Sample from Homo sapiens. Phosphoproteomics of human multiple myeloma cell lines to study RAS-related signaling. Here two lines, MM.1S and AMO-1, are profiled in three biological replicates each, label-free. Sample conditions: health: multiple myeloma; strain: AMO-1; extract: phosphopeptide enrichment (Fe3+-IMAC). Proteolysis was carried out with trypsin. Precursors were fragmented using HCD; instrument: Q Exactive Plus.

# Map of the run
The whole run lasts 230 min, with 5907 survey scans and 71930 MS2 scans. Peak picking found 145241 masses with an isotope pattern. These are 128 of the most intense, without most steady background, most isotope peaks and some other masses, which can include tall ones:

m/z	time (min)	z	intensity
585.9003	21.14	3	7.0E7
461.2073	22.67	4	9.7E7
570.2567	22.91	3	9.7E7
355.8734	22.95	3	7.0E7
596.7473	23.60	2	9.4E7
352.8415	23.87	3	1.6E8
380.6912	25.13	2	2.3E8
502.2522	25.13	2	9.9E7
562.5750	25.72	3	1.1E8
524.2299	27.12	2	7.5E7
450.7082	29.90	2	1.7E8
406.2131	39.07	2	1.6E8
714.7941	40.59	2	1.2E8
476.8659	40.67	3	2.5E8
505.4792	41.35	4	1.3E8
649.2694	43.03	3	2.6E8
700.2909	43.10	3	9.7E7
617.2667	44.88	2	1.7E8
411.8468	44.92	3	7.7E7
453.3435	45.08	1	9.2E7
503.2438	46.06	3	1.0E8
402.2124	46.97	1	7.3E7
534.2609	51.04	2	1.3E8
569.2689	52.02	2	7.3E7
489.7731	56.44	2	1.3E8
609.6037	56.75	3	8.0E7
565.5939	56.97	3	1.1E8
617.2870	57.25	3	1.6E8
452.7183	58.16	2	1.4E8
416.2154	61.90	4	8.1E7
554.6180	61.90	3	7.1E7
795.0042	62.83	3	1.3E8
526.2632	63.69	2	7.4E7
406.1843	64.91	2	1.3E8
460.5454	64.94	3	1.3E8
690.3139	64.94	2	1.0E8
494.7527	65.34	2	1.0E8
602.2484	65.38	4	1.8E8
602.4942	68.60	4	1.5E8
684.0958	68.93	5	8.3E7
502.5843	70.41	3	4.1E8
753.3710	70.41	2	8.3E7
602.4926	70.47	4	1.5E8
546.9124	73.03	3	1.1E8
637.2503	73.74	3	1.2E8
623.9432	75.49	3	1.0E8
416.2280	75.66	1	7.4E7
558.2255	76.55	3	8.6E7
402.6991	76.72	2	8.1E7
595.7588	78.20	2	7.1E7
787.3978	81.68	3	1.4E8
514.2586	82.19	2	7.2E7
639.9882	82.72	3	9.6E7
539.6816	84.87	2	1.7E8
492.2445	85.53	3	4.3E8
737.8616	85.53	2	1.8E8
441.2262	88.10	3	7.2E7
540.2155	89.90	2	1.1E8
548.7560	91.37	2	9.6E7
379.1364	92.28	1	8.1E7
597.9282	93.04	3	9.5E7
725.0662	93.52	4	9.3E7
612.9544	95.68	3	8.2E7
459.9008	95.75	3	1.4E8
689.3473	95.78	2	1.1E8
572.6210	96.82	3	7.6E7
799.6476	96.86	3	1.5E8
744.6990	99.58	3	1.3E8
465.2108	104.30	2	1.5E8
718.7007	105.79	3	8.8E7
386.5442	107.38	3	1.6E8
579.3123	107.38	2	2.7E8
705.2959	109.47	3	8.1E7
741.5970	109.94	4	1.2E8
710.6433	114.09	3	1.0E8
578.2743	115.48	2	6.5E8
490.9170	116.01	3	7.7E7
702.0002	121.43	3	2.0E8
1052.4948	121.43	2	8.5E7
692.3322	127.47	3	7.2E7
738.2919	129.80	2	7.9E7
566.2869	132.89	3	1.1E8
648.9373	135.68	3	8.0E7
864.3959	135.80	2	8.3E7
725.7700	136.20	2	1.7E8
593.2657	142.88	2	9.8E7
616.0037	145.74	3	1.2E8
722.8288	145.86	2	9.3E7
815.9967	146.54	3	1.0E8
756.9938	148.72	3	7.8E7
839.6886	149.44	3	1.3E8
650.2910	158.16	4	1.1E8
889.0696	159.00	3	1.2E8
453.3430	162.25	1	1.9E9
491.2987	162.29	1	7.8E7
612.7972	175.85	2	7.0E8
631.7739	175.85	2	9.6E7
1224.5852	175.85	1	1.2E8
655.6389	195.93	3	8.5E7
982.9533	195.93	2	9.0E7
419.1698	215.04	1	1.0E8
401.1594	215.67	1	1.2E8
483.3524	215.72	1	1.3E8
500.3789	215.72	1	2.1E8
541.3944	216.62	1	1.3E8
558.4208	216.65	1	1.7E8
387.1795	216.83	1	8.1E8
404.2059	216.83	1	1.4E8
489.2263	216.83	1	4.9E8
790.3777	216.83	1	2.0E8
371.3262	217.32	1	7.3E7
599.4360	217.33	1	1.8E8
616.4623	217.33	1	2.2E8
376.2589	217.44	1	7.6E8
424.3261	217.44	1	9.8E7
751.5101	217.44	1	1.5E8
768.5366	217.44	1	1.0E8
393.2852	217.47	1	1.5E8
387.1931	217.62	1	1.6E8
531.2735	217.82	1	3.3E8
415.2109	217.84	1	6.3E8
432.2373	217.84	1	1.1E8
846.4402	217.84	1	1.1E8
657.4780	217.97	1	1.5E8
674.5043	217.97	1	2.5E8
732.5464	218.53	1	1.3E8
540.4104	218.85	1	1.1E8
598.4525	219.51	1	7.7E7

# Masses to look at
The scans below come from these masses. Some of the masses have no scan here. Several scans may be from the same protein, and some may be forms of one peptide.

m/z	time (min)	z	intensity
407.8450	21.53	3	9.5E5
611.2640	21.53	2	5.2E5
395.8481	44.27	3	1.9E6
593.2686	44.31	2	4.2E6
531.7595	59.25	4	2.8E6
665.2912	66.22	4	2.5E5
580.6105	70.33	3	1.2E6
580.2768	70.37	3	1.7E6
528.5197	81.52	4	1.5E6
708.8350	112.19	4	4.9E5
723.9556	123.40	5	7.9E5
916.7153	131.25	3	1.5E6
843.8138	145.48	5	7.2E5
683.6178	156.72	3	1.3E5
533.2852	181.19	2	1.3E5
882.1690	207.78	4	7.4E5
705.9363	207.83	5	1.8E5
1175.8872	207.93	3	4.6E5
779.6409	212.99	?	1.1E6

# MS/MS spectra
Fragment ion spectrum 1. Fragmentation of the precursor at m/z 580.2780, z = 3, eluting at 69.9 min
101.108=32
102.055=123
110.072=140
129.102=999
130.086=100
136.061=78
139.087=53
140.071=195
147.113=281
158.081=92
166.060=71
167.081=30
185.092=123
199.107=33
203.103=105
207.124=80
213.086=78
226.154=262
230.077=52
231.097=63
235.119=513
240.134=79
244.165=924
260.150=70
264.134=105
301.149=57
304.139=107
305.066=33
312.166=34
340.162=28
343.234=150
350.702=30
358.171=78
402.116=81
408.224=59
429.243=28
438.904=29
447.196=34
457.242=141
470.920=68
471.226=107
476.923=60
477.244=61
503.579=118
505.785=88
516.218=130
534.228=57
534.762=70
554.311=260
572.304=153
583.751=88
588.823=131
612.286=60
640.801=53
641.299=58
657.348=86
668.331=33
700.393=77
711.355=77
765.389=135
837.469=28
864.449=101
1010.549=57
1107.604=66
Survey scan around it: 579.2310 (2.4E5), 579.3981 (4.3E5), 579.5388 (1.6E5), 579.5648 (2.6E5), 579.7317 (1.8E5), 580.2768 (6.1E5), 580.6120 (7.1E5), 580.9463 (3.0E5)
Ions assigned: 129.102 = y1-18 | 244.165 = y2 | 147.113 = y1 | 226.154 = y2-18 | 554.311 = y12^2+ | 572.304 = y6 | 343.234 = y3 | 110.072 = Imm-H | 588.823 = y13-98^2+ | 102.055 = a1 | 503.579 = y15^3+ | 471.226 = b10-98^2+ | 203.103 = a2 | 130.086 = y1-17 | 505.785 = y11^2+ | 657.348 = y14-98^2+ | 402.116 = int(PHS[Phospho]) | 213.086 = b2-18 | 358.171 = int(KGGD) | 700.393 = y7 | 1107.604 = y12 | 231.097 = b2 | 408.224 = int(PPGGV) | 534.228 = b5-98 | 230.077 = int(GGD) | 447.196 = b4-18 | 101.108 = Imm-K | 350.702 = y7^2+
Best match: ETPHS[Phospho]PPGGVKGGDVPK (confidence 0.99)
From: CapZ-interacting protein (RCSD1, Q6JBY9)

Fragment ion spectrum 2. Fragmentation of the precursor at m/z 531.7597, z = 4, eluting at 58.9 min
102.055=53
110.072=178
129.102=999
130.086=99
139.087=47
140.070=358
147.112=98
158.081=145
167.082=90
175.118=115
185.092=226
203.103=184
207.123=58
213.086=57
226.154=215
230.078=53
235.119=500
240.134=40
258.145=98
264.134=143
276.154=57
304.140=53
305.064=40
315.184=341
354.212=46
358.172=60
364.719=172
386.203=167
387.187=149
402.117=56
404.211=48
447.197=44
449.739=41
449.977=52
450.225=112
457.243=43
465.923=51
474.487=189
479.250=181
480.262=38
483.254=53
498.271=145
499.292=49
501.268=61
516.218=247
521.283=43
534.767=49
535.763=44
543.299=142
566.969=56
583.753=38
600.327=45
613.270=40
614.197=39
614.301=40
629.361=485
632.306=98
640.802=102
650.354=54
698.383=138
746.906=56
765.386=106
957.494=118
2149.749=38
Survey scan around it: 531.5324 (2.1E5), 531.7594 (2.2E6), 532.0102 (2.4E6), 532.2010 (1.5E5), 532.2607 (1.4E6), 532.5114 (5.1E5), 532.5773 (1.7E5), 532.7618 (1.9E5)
Relative to scan 1, this peptide measures about 385.20 Da heavier. Shared peaks include that scan's y1. Shifted by that mass, divided by the ion's charge: that scan's y2 to 629.361 (y5 here), y6 to 957.494 (y9 here), y7^2+ to 543.299 (y10^2+ here), y11^2+ to 698.383 (y14^2+ here), y12^2+ to 746.906 (y15^2+ here).
Ions assigned: 129.102 = y1-18 | 629.361 = y5 | 315.184 = y5^2+ | 479.250 = y9^2+ | 110.072 = Imm-H | 364.719 = y6^2+ | 386.203 = y3-18 | 387.187 = y3-17 | 498.271 = y15^3+ | 543.299 = y10^2+ | 698.383 = y14^2+ | 957.494 = y9 | 130.086 = y1-17 | 147.112 = y1 | 258.145 = y2-18 | 358.172 = int(KGGD) | 276.154 = y2 | 213.086 = b2-98 | 746.906 = y15^2+ | 230.078 = int(GGD) | 102.055 = a1 | 483.254 = int(PKQE) | 465.923 = y14^3+ | 404.211 = y3 | 354.212 = int(PKQ) | 447.197 = b4-98 | 614.197 = b5-18
Best match: ET[Phospho]PHSPPGGVKGGDVPKQEK (confidence 0.65) or ETPHS[Phospho]PPGGVKGGDVPKQEK (confidence 0.35)
The fragments leave the site open.
From: CapZ-interacting protein (RCSD1, Q6JBY9)

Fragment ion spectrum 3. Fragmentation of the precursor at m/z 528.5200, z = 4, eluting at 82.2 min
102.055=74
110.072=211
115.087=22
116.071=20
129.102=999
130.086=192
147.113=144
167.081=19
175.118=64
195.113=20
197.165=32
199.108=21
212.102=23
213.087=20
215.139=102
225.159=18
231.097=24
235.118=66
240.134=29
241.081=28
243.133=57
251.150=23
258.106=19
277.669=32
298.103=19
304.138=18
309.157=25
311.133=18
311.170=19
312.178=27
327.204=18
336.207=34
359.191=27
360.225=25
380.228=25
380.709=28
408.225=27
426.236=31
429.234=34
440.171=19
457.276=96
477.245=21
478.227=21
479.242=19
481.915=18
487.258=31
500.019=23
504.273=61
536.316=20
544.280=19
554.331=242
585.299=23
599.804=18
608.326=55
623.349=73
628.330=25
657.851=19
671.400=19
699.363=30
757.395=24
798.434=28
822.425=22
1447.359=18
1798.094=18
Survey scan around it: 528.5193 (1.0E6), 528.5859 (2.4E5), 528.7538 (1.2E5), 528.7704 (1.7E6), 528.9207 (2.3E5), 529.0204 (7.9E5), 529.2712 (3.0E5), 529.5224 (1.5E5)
Ions assigned: 129.102 = y1-18 | 554.331 = y6 | 110.072 = Imm-H | 130.086 = y1-17 | 147.113 = y1 | 457.276 = y5 | 102.055 = Imm-E | 623.349 = y7-98 | 608.326 = y12-98^2+ | 429.234 = y9-98^2+ | 277.669 = y6^2+ | 699.363 = b7 | 380.709 = y8-98^2+ | 798.434 = b8 | 312.178 = y7-98^2+ | 359.191 = int(KET) | 408.225 = int(PPGGV) | 360.225 = y4 | 628.330 = b6 | 309.157 = int(PPGG) | 212.102 = int(PGG) | 478.227 = y9^2+ | 544.280 = y11-98^2+ | 311.170 = int(PGGV) | 225.159 = b2-17
Best match: KLEEGAAVKETPHS[Phospho]PPGGVK (confidence 0.99)
From: CapZ-interacting protein (RCSD1, Q6JBY9)

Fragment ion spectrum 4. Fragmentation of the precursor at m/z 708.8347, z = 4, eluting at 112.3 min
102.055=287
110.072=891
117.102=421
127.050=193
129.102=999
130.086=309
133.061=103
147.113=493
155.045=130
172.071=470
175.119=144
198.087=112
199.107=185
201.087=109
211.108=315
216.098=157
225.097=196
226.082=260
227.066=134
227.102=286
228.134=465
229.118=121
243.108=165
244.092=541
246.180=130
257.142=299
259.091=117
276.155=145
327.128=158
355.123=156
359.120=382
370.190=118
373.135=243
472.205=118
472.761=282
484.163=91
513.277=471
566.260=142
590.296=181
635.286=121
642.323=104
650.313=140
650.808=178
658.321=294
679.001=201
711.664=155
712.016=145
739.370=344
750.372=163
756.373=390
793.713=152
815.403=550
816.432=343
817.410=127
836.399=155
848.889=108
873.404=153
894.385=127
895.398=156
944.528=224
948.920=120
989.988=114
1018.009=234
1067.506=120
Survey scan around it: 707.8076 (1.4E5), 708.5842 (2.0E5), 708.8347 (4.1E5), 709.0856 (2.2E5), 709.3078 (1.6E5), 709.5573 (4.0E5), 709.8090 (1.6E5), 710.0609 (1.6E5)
Ions assigned: 129.102 = y1-18 | 110.072 = Imm-H | 147.113 = y1 | 228.134 = b2 | 816.432 = y8 | 211.108 = b2-17 | 130.086 = y1-17 | 102.055 = Imm-E | 373.135 = int(NEE) | 1018.009 = y19-98^2+ | 944.528 = y9 | 355.123 = int(NEE-18) | 895.398 = b16-98^2+ | 711.664 = y19^3+ | 246.180 = y2 | 472.205 = int(NEEV)
Best match: VQNEEVGPEHDS[Phospho]QETKKLEEGAAVK isolated at M+1 (confidence 0.55) or VQNEEVGPEHDSQET[Phospho]KKLEEGAAVK isolated at M+1 (confidence 0.30) or VQN[Deamidated]EEVGPEHDS[Phospho]QETKKLEEGAAVK (confidence 0.05)
From: CapZ-interacting protein (RCSD1, Q6JBY9)

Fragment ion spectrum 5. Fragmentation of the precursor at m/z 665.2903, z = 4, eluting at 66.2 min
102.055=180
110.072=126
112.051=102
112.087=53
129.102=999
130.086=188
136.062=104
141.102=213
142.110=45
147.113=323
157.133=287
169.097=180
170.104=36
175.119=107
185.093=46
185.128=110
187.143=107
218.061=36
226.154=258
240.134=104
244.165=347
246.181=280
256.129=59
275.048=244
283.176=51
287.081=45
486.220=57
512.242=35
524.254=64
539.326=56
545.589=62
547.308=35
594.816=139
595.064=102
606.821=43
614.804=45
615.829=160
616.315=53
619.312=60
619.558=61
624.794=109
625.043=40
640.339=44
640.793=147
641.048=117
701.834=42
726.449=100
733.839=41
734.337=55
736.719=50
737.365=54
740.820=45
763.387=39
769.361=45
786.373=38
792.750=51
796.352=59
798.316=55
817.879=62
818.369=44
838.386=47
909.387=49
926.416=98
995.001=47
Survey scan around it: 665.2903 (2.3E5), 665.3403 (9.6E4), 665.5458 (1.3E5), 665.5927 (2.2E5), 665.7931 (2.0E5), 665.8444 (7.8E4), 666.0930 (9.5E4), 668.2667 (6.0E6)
Ions assigned: 129.102 = y1-18 | 147.113 = y1 | 246.181 = y2 | 130.086 = y1-17 | 102.055 = Imm-E | 640.793 = y11^2+ | 926.416 = b8-98 | 545.589 = y15^3+ | 817.879 = y15^2+ | 798.316 = b7-98 | 734.337 = y13^2+ 13C | 112.087 = Imm-R-17 | 740.820 = b14-98^2+ | 769.361 = y14^2+ | 287.081 = b3-98 | 640.339 = int(PREEK) | 701.834 = y13-64^2+ | 733.839 = y13^2+ | 218.061 = b2 | 547.308 = y5 | 512.242 = b9-98^2+
Best match: C[Carbamidomethyl]GS[Phospho]PREEKPAGEEAEM[Oxidation]EKATEVK (confidence 0.99)
From: CapZ-interacting protein (RCSD1, Q6JBY9)

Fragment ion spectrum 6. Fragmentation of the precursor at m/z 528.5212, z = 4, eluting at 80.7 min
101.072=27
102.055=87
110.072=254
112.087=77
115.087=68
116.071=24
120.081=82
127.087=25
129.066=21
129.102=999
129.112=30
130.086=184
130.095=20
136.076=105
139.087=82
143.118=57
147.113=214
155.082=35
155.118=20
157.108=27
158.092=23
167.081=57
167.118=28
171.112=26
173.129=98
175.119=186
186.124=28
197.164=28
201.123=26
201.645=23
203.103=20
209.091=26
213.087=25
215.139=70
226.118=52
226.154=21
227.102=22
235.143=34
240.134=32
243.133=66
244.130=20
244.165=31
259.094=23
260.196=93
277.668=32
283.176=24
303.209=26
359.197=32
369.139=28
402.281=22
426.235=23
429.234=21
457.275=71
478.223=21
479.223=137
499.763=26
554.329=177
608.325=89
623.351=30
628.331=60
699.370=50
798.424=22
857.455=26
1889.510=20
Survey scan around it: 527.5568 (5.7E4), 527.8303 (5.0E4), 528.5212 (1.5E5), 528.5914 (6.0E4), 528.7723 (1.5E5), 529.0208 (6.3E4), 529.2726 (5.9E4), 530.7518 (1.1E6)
Same precursor as scan 3. Shared peaks include that scan's b6, b7, y1, y5, y6, y6^2+ and y9^2+.
Ions assigned: 129.102 = y1-18 | 110.072 = Imm-H | 147.113 = y1 | 130.086 = y1-17 | 554.329 = y6 | 608.325 = y12-98^2+ | 102.055 = Imm-E | 457.275 = y5 | 628.331 = b6 | 699.370 = b7 | 277.668 = y6^2+ | 623.351 = y7-98 | 857.455 = y9-98 | 429.234 = y9-98^2+ | 478.223 = y9^2+
Best match: KLEEGAAVKETPHS[Phospho]PPGGVK (confidence 0.90)
From: CapZ-interacting protein (RCSD1, Q6JBY9)

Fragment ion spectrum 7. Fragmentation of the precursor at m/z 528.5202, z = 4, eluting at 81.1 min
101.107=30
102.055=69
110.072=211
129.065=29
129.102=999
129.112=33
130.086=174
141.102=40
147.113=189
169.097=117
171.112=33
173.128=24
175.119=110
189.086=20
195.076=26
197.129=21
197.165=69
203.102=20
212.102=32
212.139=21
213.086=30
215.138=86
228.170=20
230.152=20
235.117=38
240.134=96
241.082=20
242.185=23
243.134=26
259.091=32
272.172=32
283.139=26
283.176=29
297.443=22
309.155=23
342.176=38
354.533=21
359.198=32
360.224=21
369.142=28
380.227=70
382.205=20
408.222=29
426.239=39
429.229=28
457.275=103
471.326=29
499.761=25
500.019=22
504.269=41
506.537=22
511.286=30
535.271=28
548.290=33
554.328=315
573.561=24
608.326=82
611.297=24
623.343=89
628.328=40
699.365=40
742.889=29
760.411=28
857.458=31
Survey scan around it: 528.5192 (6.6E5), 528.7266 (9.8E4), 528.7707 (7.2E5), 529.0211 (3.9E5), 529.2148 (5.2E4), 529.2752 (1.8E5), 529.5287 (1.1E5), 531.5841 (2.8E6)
The same precursor as scan 3. The peaks in common include that scan's b6, b7, y1, y4, y5 and y6.
Ions assigned: 129.102 = y1-18 | 554.328 = y6 | 110.072 = Imm-H | 147.113 = y1 | 130.086 = y1-17 | 457.275 = y5 | 623.343 = y7-98 | 608.326 = y12-98^2+ | 102.055 = Imm-E | 628.328 = b6 | 699.365 = b7 | 212.102 = int(PGG) | 857.458 = y9-98 | 101.107 = a1 | 408.222 = int(PPGGV) | 429.229 = y9-98^2+ | 760.411 = y8-98 | 611.297 = b6-17 | 242.185 = b2 | 309.155 = int(PPGG) | 360.224 = y4 | 228.170 = y2-18
Best match: KLEEGAAVKETPHS[Phospho]PPGGVK (confidence 0.98)
From: CapZ-interacting protein (RCSD1, Q6JBY9)

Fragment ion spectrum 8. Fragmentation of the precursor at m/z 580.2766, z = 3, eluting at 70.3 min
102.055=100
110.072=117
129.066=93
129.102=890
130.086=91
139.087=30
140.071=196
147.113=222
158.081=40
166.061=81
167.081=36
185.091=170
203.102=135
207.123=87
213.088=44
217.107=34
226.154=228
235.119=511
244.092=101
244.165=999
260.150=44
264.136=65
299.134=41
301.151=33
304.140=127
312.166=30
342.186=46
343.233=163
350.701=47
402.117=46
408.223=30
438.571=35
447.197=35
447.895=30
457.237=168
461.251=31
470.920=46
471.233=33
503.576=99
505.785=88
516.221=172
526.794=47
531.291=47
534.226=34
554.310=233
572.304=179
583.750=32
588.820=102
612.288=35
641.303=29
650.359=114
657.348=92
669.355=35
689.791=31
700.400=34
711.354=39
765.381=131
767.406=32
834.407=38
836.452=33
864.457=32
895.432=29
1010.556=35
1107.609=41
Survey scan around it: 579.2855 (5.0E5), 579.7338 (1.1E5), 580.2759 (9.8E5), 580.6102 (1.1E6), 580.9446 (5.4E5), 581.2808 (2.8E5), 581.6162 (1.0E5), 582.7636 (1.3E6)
Same precursor as scan 1 and at about the same time. The peaks in common include scan 1's y3, y6, y7, y7^2+, y11^2+, y12, y12^2+ and y15^3+.
Ions assigned: 244.165 = y2 | 129.102 = y1-18 | 235.119 = int(PH) | 554.310 = y12^2+ | 226.154 = y2-18 | 147.113 = y1 | 572.304 = y6 | 343.233 = y3 | 203.102 = a2 | 110.072 = Imm-H | 588.820 = y13-98^2+ | 102.055 = a1 | 503.576 = y15^3+ | 657.348 = y14-98^2+ | 130.086 = y1-17 | 505.785 = y11^2+ | 207.123 = int(PH-28) | 350.701 = y7^2+ | 342.186 = y7-17^2+ | 402.117 = int(PHS[Phospho]) | 213.088 = b2-18 | 1107.609 = y12 | 1010.556 = y11 | 447.197 = b4-18 | 534.226 = b5-98 | 700.400 = y7 | 471.233 = b10-98^2+ | 689.791 = b14-18^2+ | 408.223 = int(PPGGV)
Best match: ETPHS[Phospho]PPGGVKGGDVPK (confidence 0.98)
From: CapZ-interacting protein (RCSD1, Q6JBY9)

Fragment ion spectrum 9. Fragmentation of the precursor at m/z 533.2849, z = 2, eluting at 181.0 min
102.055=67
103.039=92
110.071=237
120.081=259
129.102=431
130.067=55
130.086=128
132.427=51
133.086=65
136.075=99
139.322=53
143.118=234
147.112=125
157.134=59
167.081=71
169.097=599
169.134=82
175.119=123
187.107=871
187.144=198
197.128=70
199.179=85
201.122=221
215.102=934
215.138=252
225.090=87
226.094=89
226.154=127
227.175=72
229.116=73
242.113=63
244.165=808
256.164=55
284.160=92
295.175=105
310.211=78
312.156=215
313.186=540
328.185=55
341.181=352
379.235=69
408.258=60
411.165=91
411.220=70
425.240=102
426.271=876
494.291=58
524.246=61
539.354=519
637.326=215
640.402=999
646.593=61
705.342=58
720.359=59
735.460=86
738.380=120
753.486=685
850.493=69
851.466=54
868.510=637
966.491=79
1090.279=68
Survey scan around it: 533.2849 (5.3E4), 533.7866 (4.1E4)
Ions assigned: 640.402 = y6-98 | 215.102 = b2 | 426.271 = y4-98 | 187.107 = a2 | 244.165 = y2 | 753.486 = y7-98 | 868.510 = y8-98 | 313.186 = y3-98 | 539.354 = y5-98 | 129.102 = y1-18 | 215.138 = int(LT) | 201.122 = int(DL-28) | 637.326 = y5 | 187.144 = int(LT-28) | 130.086 = y1-17 | 226.154 = y2-18 | 147.112 = y1 | 738.380 = y6 | 411.165 = y3 | 199.179 = int(LL-28) | 966.491 = y8 | 229.116 = int(DL) | 227.175 = int(LL) | 197.128 = int(LT-18) | 411.220 = b4-18 | 524.246 = y4 | 720.359 = y6-18 | 328.185 = b3 | 851.466 = y7
Best match: VDLTLLS[Phospho]PK (confidence 0.99)
From: Isoform 4 of Microtubule-associated protein 4 (MAP4, P27816-4)

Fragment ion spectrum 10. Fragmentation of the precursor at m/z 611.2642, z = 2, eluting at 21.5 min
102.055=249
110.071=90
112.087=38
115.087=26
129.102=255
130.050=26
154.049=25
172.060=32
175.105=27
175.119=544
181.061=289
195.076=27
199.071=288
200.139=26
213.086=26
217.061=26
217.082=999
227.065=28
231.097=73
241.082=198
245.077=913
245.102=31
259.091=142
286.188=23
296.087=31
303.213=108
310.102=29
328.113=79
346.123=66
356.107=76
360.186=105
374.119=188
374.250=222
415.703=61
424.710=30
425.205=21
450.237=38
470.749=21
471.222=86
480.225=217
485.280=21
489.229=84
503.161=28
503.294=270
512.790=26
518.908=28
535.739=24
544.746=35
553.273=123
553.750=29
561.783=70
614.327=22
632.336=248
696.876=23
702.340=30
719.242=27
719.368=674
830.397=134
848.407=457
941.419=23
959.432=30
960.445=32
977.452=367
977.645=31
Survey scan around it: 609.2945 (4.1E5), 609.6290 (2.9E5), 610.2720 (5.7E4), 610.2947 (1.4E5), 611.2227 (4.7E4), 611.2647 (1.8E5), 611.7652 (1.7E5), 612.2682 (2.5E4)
Ions assigned: 217.082 = a2 | 245.077 = b2 | 719.368 = y6 | 175.119 = y1 | 848.407 = y7 | 977.452 = y8 | 503.294 = y4 | 102.055 = Imm-E | 632.336 = y5 | 374.250 = y3 | 480.225 = y8-18^2+ | 241.082 = int(EE-18) | 374.119 = b3 | 259.091 = int(EE) | 830.397 = y7-18 | 303.213 = y2 | 360.186 = y6^2+ | 489.229 = y8^2+ | 356.107 = b3-18 | 231.097 = int(EE-28) | 346.123 = a3 | 415.703 = y7-18^2+ | 112.087 = Imm-R-17 | 544.746 = y9-18^2+ | 424.710 = y7^2+ | 702.340 = y6-17 | 553.750 = y9^2+ | 503.161 = b4 | 227.065 = b2-18 | 719.242 = b6 | 200.139 = int(AK) | 286.188 = y2-17 | 614.327 = y5-18 | 485.280 = y4-18
Best match: DEEESEEAKR (confidence 0.99)
From: Elongation factor 1-beta (EEF1B2, P24534)

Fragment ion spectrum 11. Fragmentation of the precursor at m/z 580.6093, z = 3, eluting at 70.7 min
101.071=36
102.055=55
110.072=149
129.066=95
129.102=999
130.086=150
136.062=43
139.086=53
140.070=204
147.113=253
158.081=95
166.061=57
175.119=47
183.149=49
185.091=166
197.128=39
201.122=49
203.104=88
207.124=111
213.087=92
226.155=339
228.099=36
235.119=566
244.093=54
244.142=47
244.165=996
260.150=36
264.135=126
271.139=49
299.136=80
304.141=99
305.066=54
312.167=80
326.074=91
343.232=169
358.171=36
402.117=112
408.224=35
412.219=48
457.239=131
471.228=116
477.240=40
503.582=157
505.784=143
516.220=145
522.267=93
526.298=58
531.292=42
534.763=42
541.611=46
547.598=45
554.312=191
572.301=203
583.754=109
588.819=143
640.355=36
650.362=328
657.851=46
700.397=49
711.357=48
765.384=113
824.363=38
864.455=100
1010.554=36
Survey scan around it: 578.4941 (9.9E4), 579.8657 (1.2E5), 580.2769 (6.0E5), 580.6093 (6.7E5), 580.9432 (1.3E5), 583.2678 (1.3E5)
Ions assigned: 129.102 = y1-18 | 244.165 = y2 | 226.155 = y2-18 | 147.113 = y1 | 572.301 = y6 | 554.312 = y12^2+ | 343.232 = y3 | 503.582 = y15^3+ | 130.086 = y1-17 | 110.072 = Imm-H | 505.784 = y11^2+ | 588.819 = y13-98^2+ | 471.228 = b10-98^2+ | 402.117 = int(PHS[Phospho]) | 213.087 = b2-18 | 203.104 = a2 | 102.055 = a1 | 700.397 = y7 | 1010.554 = y11 | 358.171 = int(KGGD) | 408.224 = int(PPGGV)
Best match: ETPHS[Phospho]PPGGVKGGDVPK isolated at M+1 (confidence 0.90) or ET[Phospho]PHSPPGGVKGGDVPK isolated at M+1 (confidence 0.05)
The fragments leave the site open.
From: CapZ-interacting protein (RCSD1, Q6JBY9)

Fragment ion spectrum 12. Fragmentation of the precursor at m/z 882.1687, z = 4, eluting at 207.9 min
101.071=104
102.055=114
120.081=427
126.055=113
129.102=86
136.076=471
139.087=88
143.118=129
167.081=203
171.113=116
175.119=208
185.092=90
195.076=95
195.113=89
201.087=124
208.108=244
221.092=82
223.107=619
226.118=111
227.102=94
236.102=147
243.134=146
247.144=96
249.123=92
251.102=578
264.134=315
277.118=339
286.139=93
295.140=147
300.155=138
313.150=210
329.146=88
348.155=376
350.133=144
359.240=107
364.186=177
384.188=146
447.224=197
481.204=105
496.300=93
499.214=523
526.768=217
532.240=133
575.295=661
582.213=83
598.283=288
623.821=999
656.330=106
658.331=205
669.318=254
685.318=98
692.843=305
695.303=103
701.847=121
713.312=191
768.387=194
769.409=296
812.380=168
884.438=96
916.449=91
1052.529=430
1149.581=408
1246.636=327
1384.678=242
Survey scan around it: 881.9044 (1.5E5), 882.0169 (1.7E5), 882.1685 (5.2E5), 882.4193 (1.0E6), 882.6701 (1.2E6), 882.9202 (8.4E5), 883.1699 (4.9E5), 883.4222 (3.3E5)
Ions assigned: 623.821 = y11^2+ | 575.295 = y10^2+ | 223.107 = a2 | 251.102 = b2 | 499.214 = int(PSQAD) | 136.076 = Imm-Y | 1052.529 = y9 | 120.081 = Imm-F | 1149.581 = y10 | 348.155 = int(FEA) | 277.118 = int(FE) | 1246.636 = y11 | 769.409 = y6 | 598.283 = int(PSQADV) | 526.768 = y9^2+ | 313.150 = int(PSQ) | 175.119 = y1 | 658.331 = y12-98^2+ | 167.081 = int(PS-18) | 447.224 = int(YVPS) | 713.312 = b6 | 364.186 = b3 | 812.380 = b7 | 295.140 = int(PSQ-18) | 243.134 = int(IE) | 384.188 = int(PSQA) | 350.133 = int(EGY) | 300.155 = int(IEG) | 532.240 = b5-18 | 143.118 = int(VA-28) | 201.087 = int(EA) | 701.847 = y13-98^2+ | 171.113 = int(VA) | 102.055 = Imm-E | 359.240 = y3 | 656.330 = y5 | 101.071 = Imm-Q | 695.303 = b6-18 | 685.318 = a6 | 884.438 = y7 | 247.144 = int(VF) | 496.300 = y4 | 286.139 = int(ADV) | 249.123 = int(FE-28) | 185.092 = int(PS) | 195.113 = int(PP) | 221.092 = int(GY)
Best match: SYIEGYVPSQADVAVFEAVSS[Phospho]PPPADLC[Carbamidomethyl]HALR (confidence 0.85)
From: Elongation factor 1-beta (EEF1B2, P24534)

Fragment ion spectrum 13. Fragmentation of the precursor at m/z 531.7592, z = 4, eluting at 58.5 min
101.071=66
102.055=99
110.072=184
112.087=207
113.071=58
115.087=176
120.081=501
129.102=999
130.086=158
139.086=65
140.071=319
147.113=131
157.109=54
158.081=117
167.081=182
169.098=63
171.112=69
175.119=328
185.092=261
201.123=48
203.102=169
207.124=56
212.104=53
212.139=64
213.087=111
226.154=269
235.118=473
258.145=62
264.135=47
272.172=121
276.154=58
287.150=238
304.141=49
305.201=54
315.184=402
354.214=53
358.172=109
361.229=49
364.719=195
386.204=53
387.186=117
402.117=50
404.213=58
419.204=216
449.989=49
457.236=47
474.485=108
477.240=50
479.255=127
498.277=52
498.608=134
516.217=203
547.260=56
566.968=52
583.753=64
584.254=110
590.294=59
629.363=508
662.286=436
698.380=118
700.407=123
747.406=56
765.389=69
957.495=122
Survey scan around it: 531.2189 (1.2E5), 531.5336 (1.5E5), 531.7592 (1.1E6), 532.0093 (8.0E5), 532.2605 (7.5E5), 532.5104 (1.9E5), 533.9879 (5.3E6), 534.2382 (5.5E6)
Against scan 1, the neutral mass is about 385.20 Da heavier. Recurring here: scan 1's y1. Moved by the same mass, divided by the ion's charge: scan 1's y2 to 629.363 (y5 here), y6 to 957.495 (y9 here), y11^2+ to 698.380 (y14^2+ here).
Ions assigned: 129.102 = y1-18 | 629.363 = y5 | 315.184 = y5^2+ | 364.719 = y6^2+ | 110.072 = Imm-H | 203.102 = a2 | 130.086 = y1-17 | 147.113 = y1 | 479.255 = y9^2+ | 957.495 = y9 | 698.380 = y14^2+ | 387.186 = y3-17 | 213.087 = b2-18 | 584.254 = b11^2+ | 358.172 = int(KGGD) | 102.055 = a1 | 101.071 = Imm-Q | 258.145 = y2-18 | 404.213 = y3 | 276.154 = y2 | 386.204 = y3-18 | 354.214 = int(PKQ) | 212.104 = int(PGG) | 498.277 = y15^3+ | 402.117 = int(PHS[Phospho])
Best match: ETPHS[Phospho]PPGGVKGGDVPKQEK (confidence 0.65) or ET[Phospho]PHSPPGGVKGGDVPKQEK (confidence 0.25)
The fragments leave the site open.
From: CapZ-interacting protein (RCSD1, Q6JBY9)

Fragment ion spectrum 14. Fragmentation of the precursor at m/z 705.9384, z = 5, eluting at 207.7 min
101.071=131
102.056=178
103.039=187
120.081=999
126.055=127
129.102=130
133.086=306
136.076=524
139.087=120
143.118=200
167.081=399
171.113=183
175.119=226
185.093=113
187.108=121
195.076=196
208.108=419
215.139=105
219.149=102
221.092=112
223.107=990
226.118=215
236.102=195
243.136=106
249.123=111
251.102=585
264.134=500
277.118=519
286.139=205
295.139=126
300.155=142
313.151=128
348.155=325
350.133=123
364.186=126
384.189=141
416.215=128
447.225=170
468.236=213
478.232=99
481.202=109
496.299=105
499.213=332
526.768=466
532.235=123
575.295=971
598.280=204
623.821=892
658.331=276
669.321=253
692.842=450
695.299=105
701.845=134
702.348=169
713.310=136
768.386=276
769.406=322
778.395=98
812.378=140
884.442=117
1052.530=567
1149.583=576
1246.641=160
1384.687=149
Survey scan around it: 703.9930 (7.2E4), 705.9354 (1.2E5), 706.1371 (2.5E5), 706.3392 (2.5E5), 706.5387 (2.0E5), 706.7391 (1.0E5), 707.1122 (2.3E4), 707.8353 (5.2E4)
Same neutral mass as scan 12, in a different charge state and at about the same time. Shared peaks include scan 12's y6, y7, y9, y9^2+, y10, y10^2+, y11 and y11^2+.
Ions assigned: 120.081 = Imm-F | 223.107 = a2 | 575.295 = y10^2+ | 623.821 = y11^2+ | 251.102 = b2 | 1149.583 = y10 | 1052.530 = y9 | 136.076 = Imm-Y | 277.118 = int(FE) | 526.768 = y9^2+ | 167.081 = int(PS-18) | 499.213 = int(PSQAD) | 348.155 = int(FEA) | 769.406 = y6 | 658.331 = y12-98^2+ | 175.119 = y1 | 286.139 = int(ADV) | 598.280 = int(PSQADV) | 143.118 = int(VA-28) | 171.113 = int(VA) | 102.056 = Imm-E | 447.225 = int(YVPS) | 702.348 = y13-98^2+ 13C | 1246.641 = y11 | 300.155 = int(IEG) | 384.189 = int(PSQA) | 812.378 = b7 | 713.310 = b6 | 701.845 = y13-98^2+ | 101.071 = Imm-Q | 416.215 = y11^3+ | 313.151 = int(PSQ) | 364.186 = b3 | 295.139 = int(PSQ-18) | 532.235 = b5-18 | 350.133 = int(EGY) | 187.108 = int(VS) | 884.442 = y7 | 185.093 = int(PS) | 221.092 = int(GY) | 249.123 = int(FE-28) | 243.136 = int(IE) | 215.139 = int(IE-28) | 695.299 = b6-18 | 496.299 = y4 | 478.232 = int(PPPAD)
Best match: SYIEGYVPSQADVAVFEAVSS[Phospho]PPPADLC[Carbamidomethyl]HALR (confidence 0.85) or SYIEGYVPSQADVAVFEAVS[Phospho]SPPPADLC[Carbamidomethyl]HALR (confidence 0.05)
The fragments leave the site open.
From: Elongation factor 1-beta (EEF1B2, P24534)

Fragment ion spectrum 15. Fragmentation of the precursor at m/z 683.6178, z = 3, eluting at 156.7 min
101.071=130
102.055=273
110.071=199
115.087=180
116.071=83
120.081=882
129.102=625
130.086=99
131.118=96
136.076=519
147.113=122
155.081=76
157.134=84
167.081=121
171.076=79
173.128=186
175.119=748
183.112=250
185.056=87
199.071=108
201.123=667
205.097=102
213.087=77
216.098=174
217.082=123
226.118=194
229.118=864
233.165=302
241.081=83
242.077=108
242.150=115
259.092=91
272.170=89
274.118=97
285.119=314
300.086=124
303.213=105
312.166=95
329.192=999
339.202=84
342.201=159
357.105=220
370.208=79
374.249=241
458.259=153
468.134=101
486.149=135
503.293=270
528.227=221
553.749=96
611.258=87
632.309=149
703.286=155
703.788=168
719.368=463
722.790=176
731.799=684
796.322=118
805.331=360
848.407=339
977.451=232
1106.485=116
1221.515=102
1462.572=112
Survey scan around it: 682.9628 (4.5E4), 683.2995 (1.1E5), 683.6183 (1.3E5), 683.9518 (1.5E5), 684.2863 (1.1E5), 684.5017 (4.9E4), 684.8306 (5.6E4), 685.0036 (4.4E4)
Against scan 10, this peptide measures about 827.32 Da heavier. Recurring here: scan 10's y1, y2, y3, y4, y6, y7, y8 and y9^2+.
Ions assigned: 120.081 = Imm-F | 229.118 = b2 | 175.119 = y1 | 731.799 = y13-98^2+ | 201.123 = a2 | 719.368 = y6 | 805.331 = y14-98^2+ | 848.407 = y7 | 102.055 = Imm-E | 503.293 = y4 | 374.249 = y3 | 977.451 = y8 | 703.788 = y12-98^2+ 13C | 342.201 = b3 | 703.286 = y12-98^2+ | 217.082 = int(ES) | 1106.485 = y9 | 1462.572 = y13-98 | 199.071 = int(ES-18) | 303.213 = y2 | 205.097 = int(FG) | 1221.515 = y10 | 553.749 = y9^2+ | 259.092 = int(EE) | 611.258 = y10^2+ | 241.081 = int(EE-18)
Best match: IDLFGS[Phospho]DDEEESEEAKR (confidence 0.99)
From: Elongation factor 1-beta (EEF1B2, P24534)

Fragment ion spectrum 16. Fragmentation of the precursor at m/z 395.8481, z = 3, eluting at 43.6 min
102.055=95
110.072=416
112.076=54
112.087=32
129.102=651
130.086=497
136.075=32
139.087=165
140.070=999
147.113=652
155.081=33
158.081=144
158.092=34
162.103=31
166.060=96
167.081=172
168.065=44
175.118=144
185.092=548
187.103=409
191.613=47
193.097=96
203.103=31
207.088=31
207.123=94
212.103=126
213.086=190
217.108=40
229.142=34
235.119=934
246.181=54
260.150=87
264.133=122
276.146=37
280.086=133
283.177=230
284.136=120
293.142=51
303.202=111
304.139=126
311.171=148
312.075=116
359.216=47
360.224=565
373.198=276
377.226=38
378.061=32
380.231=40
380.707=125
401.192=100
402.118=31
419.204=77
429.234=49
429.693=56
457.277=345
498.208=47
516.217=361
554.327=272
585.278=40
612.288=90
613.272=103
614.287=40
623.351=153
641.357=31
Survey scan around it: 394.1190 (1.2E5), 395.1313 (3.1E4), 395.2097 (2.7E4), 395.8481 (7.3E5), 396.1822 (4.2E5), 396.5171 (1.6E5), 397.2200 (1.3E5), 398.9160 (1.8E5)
Compared with scan 8, this peptide measures about 553.29 Da lighter. Recurring here: that scan's y1. Moved by the same mass, divided by the ion's charge: that scan's y11 to 457.277 (y5 here), y11^2+ to 229.142 (y5^2+ here), y12 to 554.327 (y6 here).
Ions assigned: 147.113 = y1 | 129.102 = y1-18 | 360.224 = y4 | 130.086 = y1-17 | 110.072 = Imm-H | 457.277 = y5 | 554.327 = y6 | 213.086 = b2-18 | 623.351 = y7-98 | 311.171 = int(PGGV) | 212.103 = int(PGG) | 380.707 = y8-98^2+ | 303.202 = y3 | 102.055 = a1 | 429.693 = y8^2+ | 246.181 = y2 | 429.234 = y9-98^2+ | 229.142 = y5^2+ | 402.118 = int(PHS[Phospho]) | 203.103 = a2
Best match: ETPHS[Phospho]PPGGVK (confidence 0.99)
From: CapZ-interacting protein (RCSD1, Q6JBY9)

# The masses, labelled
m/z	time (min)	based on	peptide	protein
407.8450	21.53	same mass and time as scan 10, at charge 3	DEEESEEAKR	EEF1B2
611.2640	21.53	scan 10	DEEESEEAKR	EEF1B2
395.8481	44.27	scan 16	ETPHS[Phospho]PPGGVK	RCSD1
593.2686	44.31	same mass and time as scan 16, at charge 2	ETPHS[Phospho]PPGGVK	RCSD1
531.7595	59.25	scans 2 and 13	ETPHS[Phospho]PPGGVKGGDVPKQEK (site uncertain)	RCSD1
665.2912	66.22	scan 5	C[Carbamidomethyl]GS[Phospho]PREEKPAGEEAEM[Oxidation]EKATEVK	RCSD1
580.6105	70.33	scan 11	ETPHS[Phospho]PPGGVKGGDVPK isolated at M+1 (site uncertain)	RCSD1
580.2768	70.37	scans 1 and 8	ETPHS[Phospho]PPGGVKGGDVPK	RCSD1
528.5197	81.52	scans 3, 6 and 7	KLEEGAAVKETPHS[Phospho]PPGGVK	RCSD1
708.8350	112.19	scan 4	VQNEEVGPEHDS[Phospho]QETKKLEEGAAVK isolated at M+1 (modification uncertain)	RCSD1
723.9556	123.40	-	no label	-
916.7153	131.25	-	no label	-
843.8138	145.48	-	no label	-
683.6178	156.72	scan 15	IDLFGS[Phospho]DDEEESEEAKR	EEF1B2
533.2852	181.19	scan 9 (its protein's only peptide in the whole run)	VDLTLLS[Phospho]PK	MAP4 (rests on one peptide)
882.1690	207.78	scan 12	SYIEGYVPSQADVAVFEAVSS[Phospho]PPPADLC[Carbamidomethyl]HALR	EEF1B2
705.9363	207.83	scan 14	SYIEGYVPSQADVAVFEAVSS[Phospho]PPPADLC[Carbamidomethyl]HALR (site uncertain)	EEF1B2
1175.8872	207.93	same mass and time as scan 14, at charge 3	SYIEGYVPSQADVAVFEAVSS[Phospho]PPPADLC[Carbamidomethyl]HALR (site uncertain)	EEF1B2
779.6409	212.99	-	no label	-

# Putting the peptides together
- Scans 1, 2, 3, 4, 5, 6, 7, 8, 11, 13 and 16: 6 peptides of CapZ-interacting protein (RCSD1, Q6JBY9). These scans cover residues 296-318 and 322-366 of its 416 residues.
- Scans 10, 12, 14 and 15: 3 peptides of Elongation factor 1-beta (EEF1B2, P24534). These scans cover residues 23-54 and 101-117 of its 225 residues.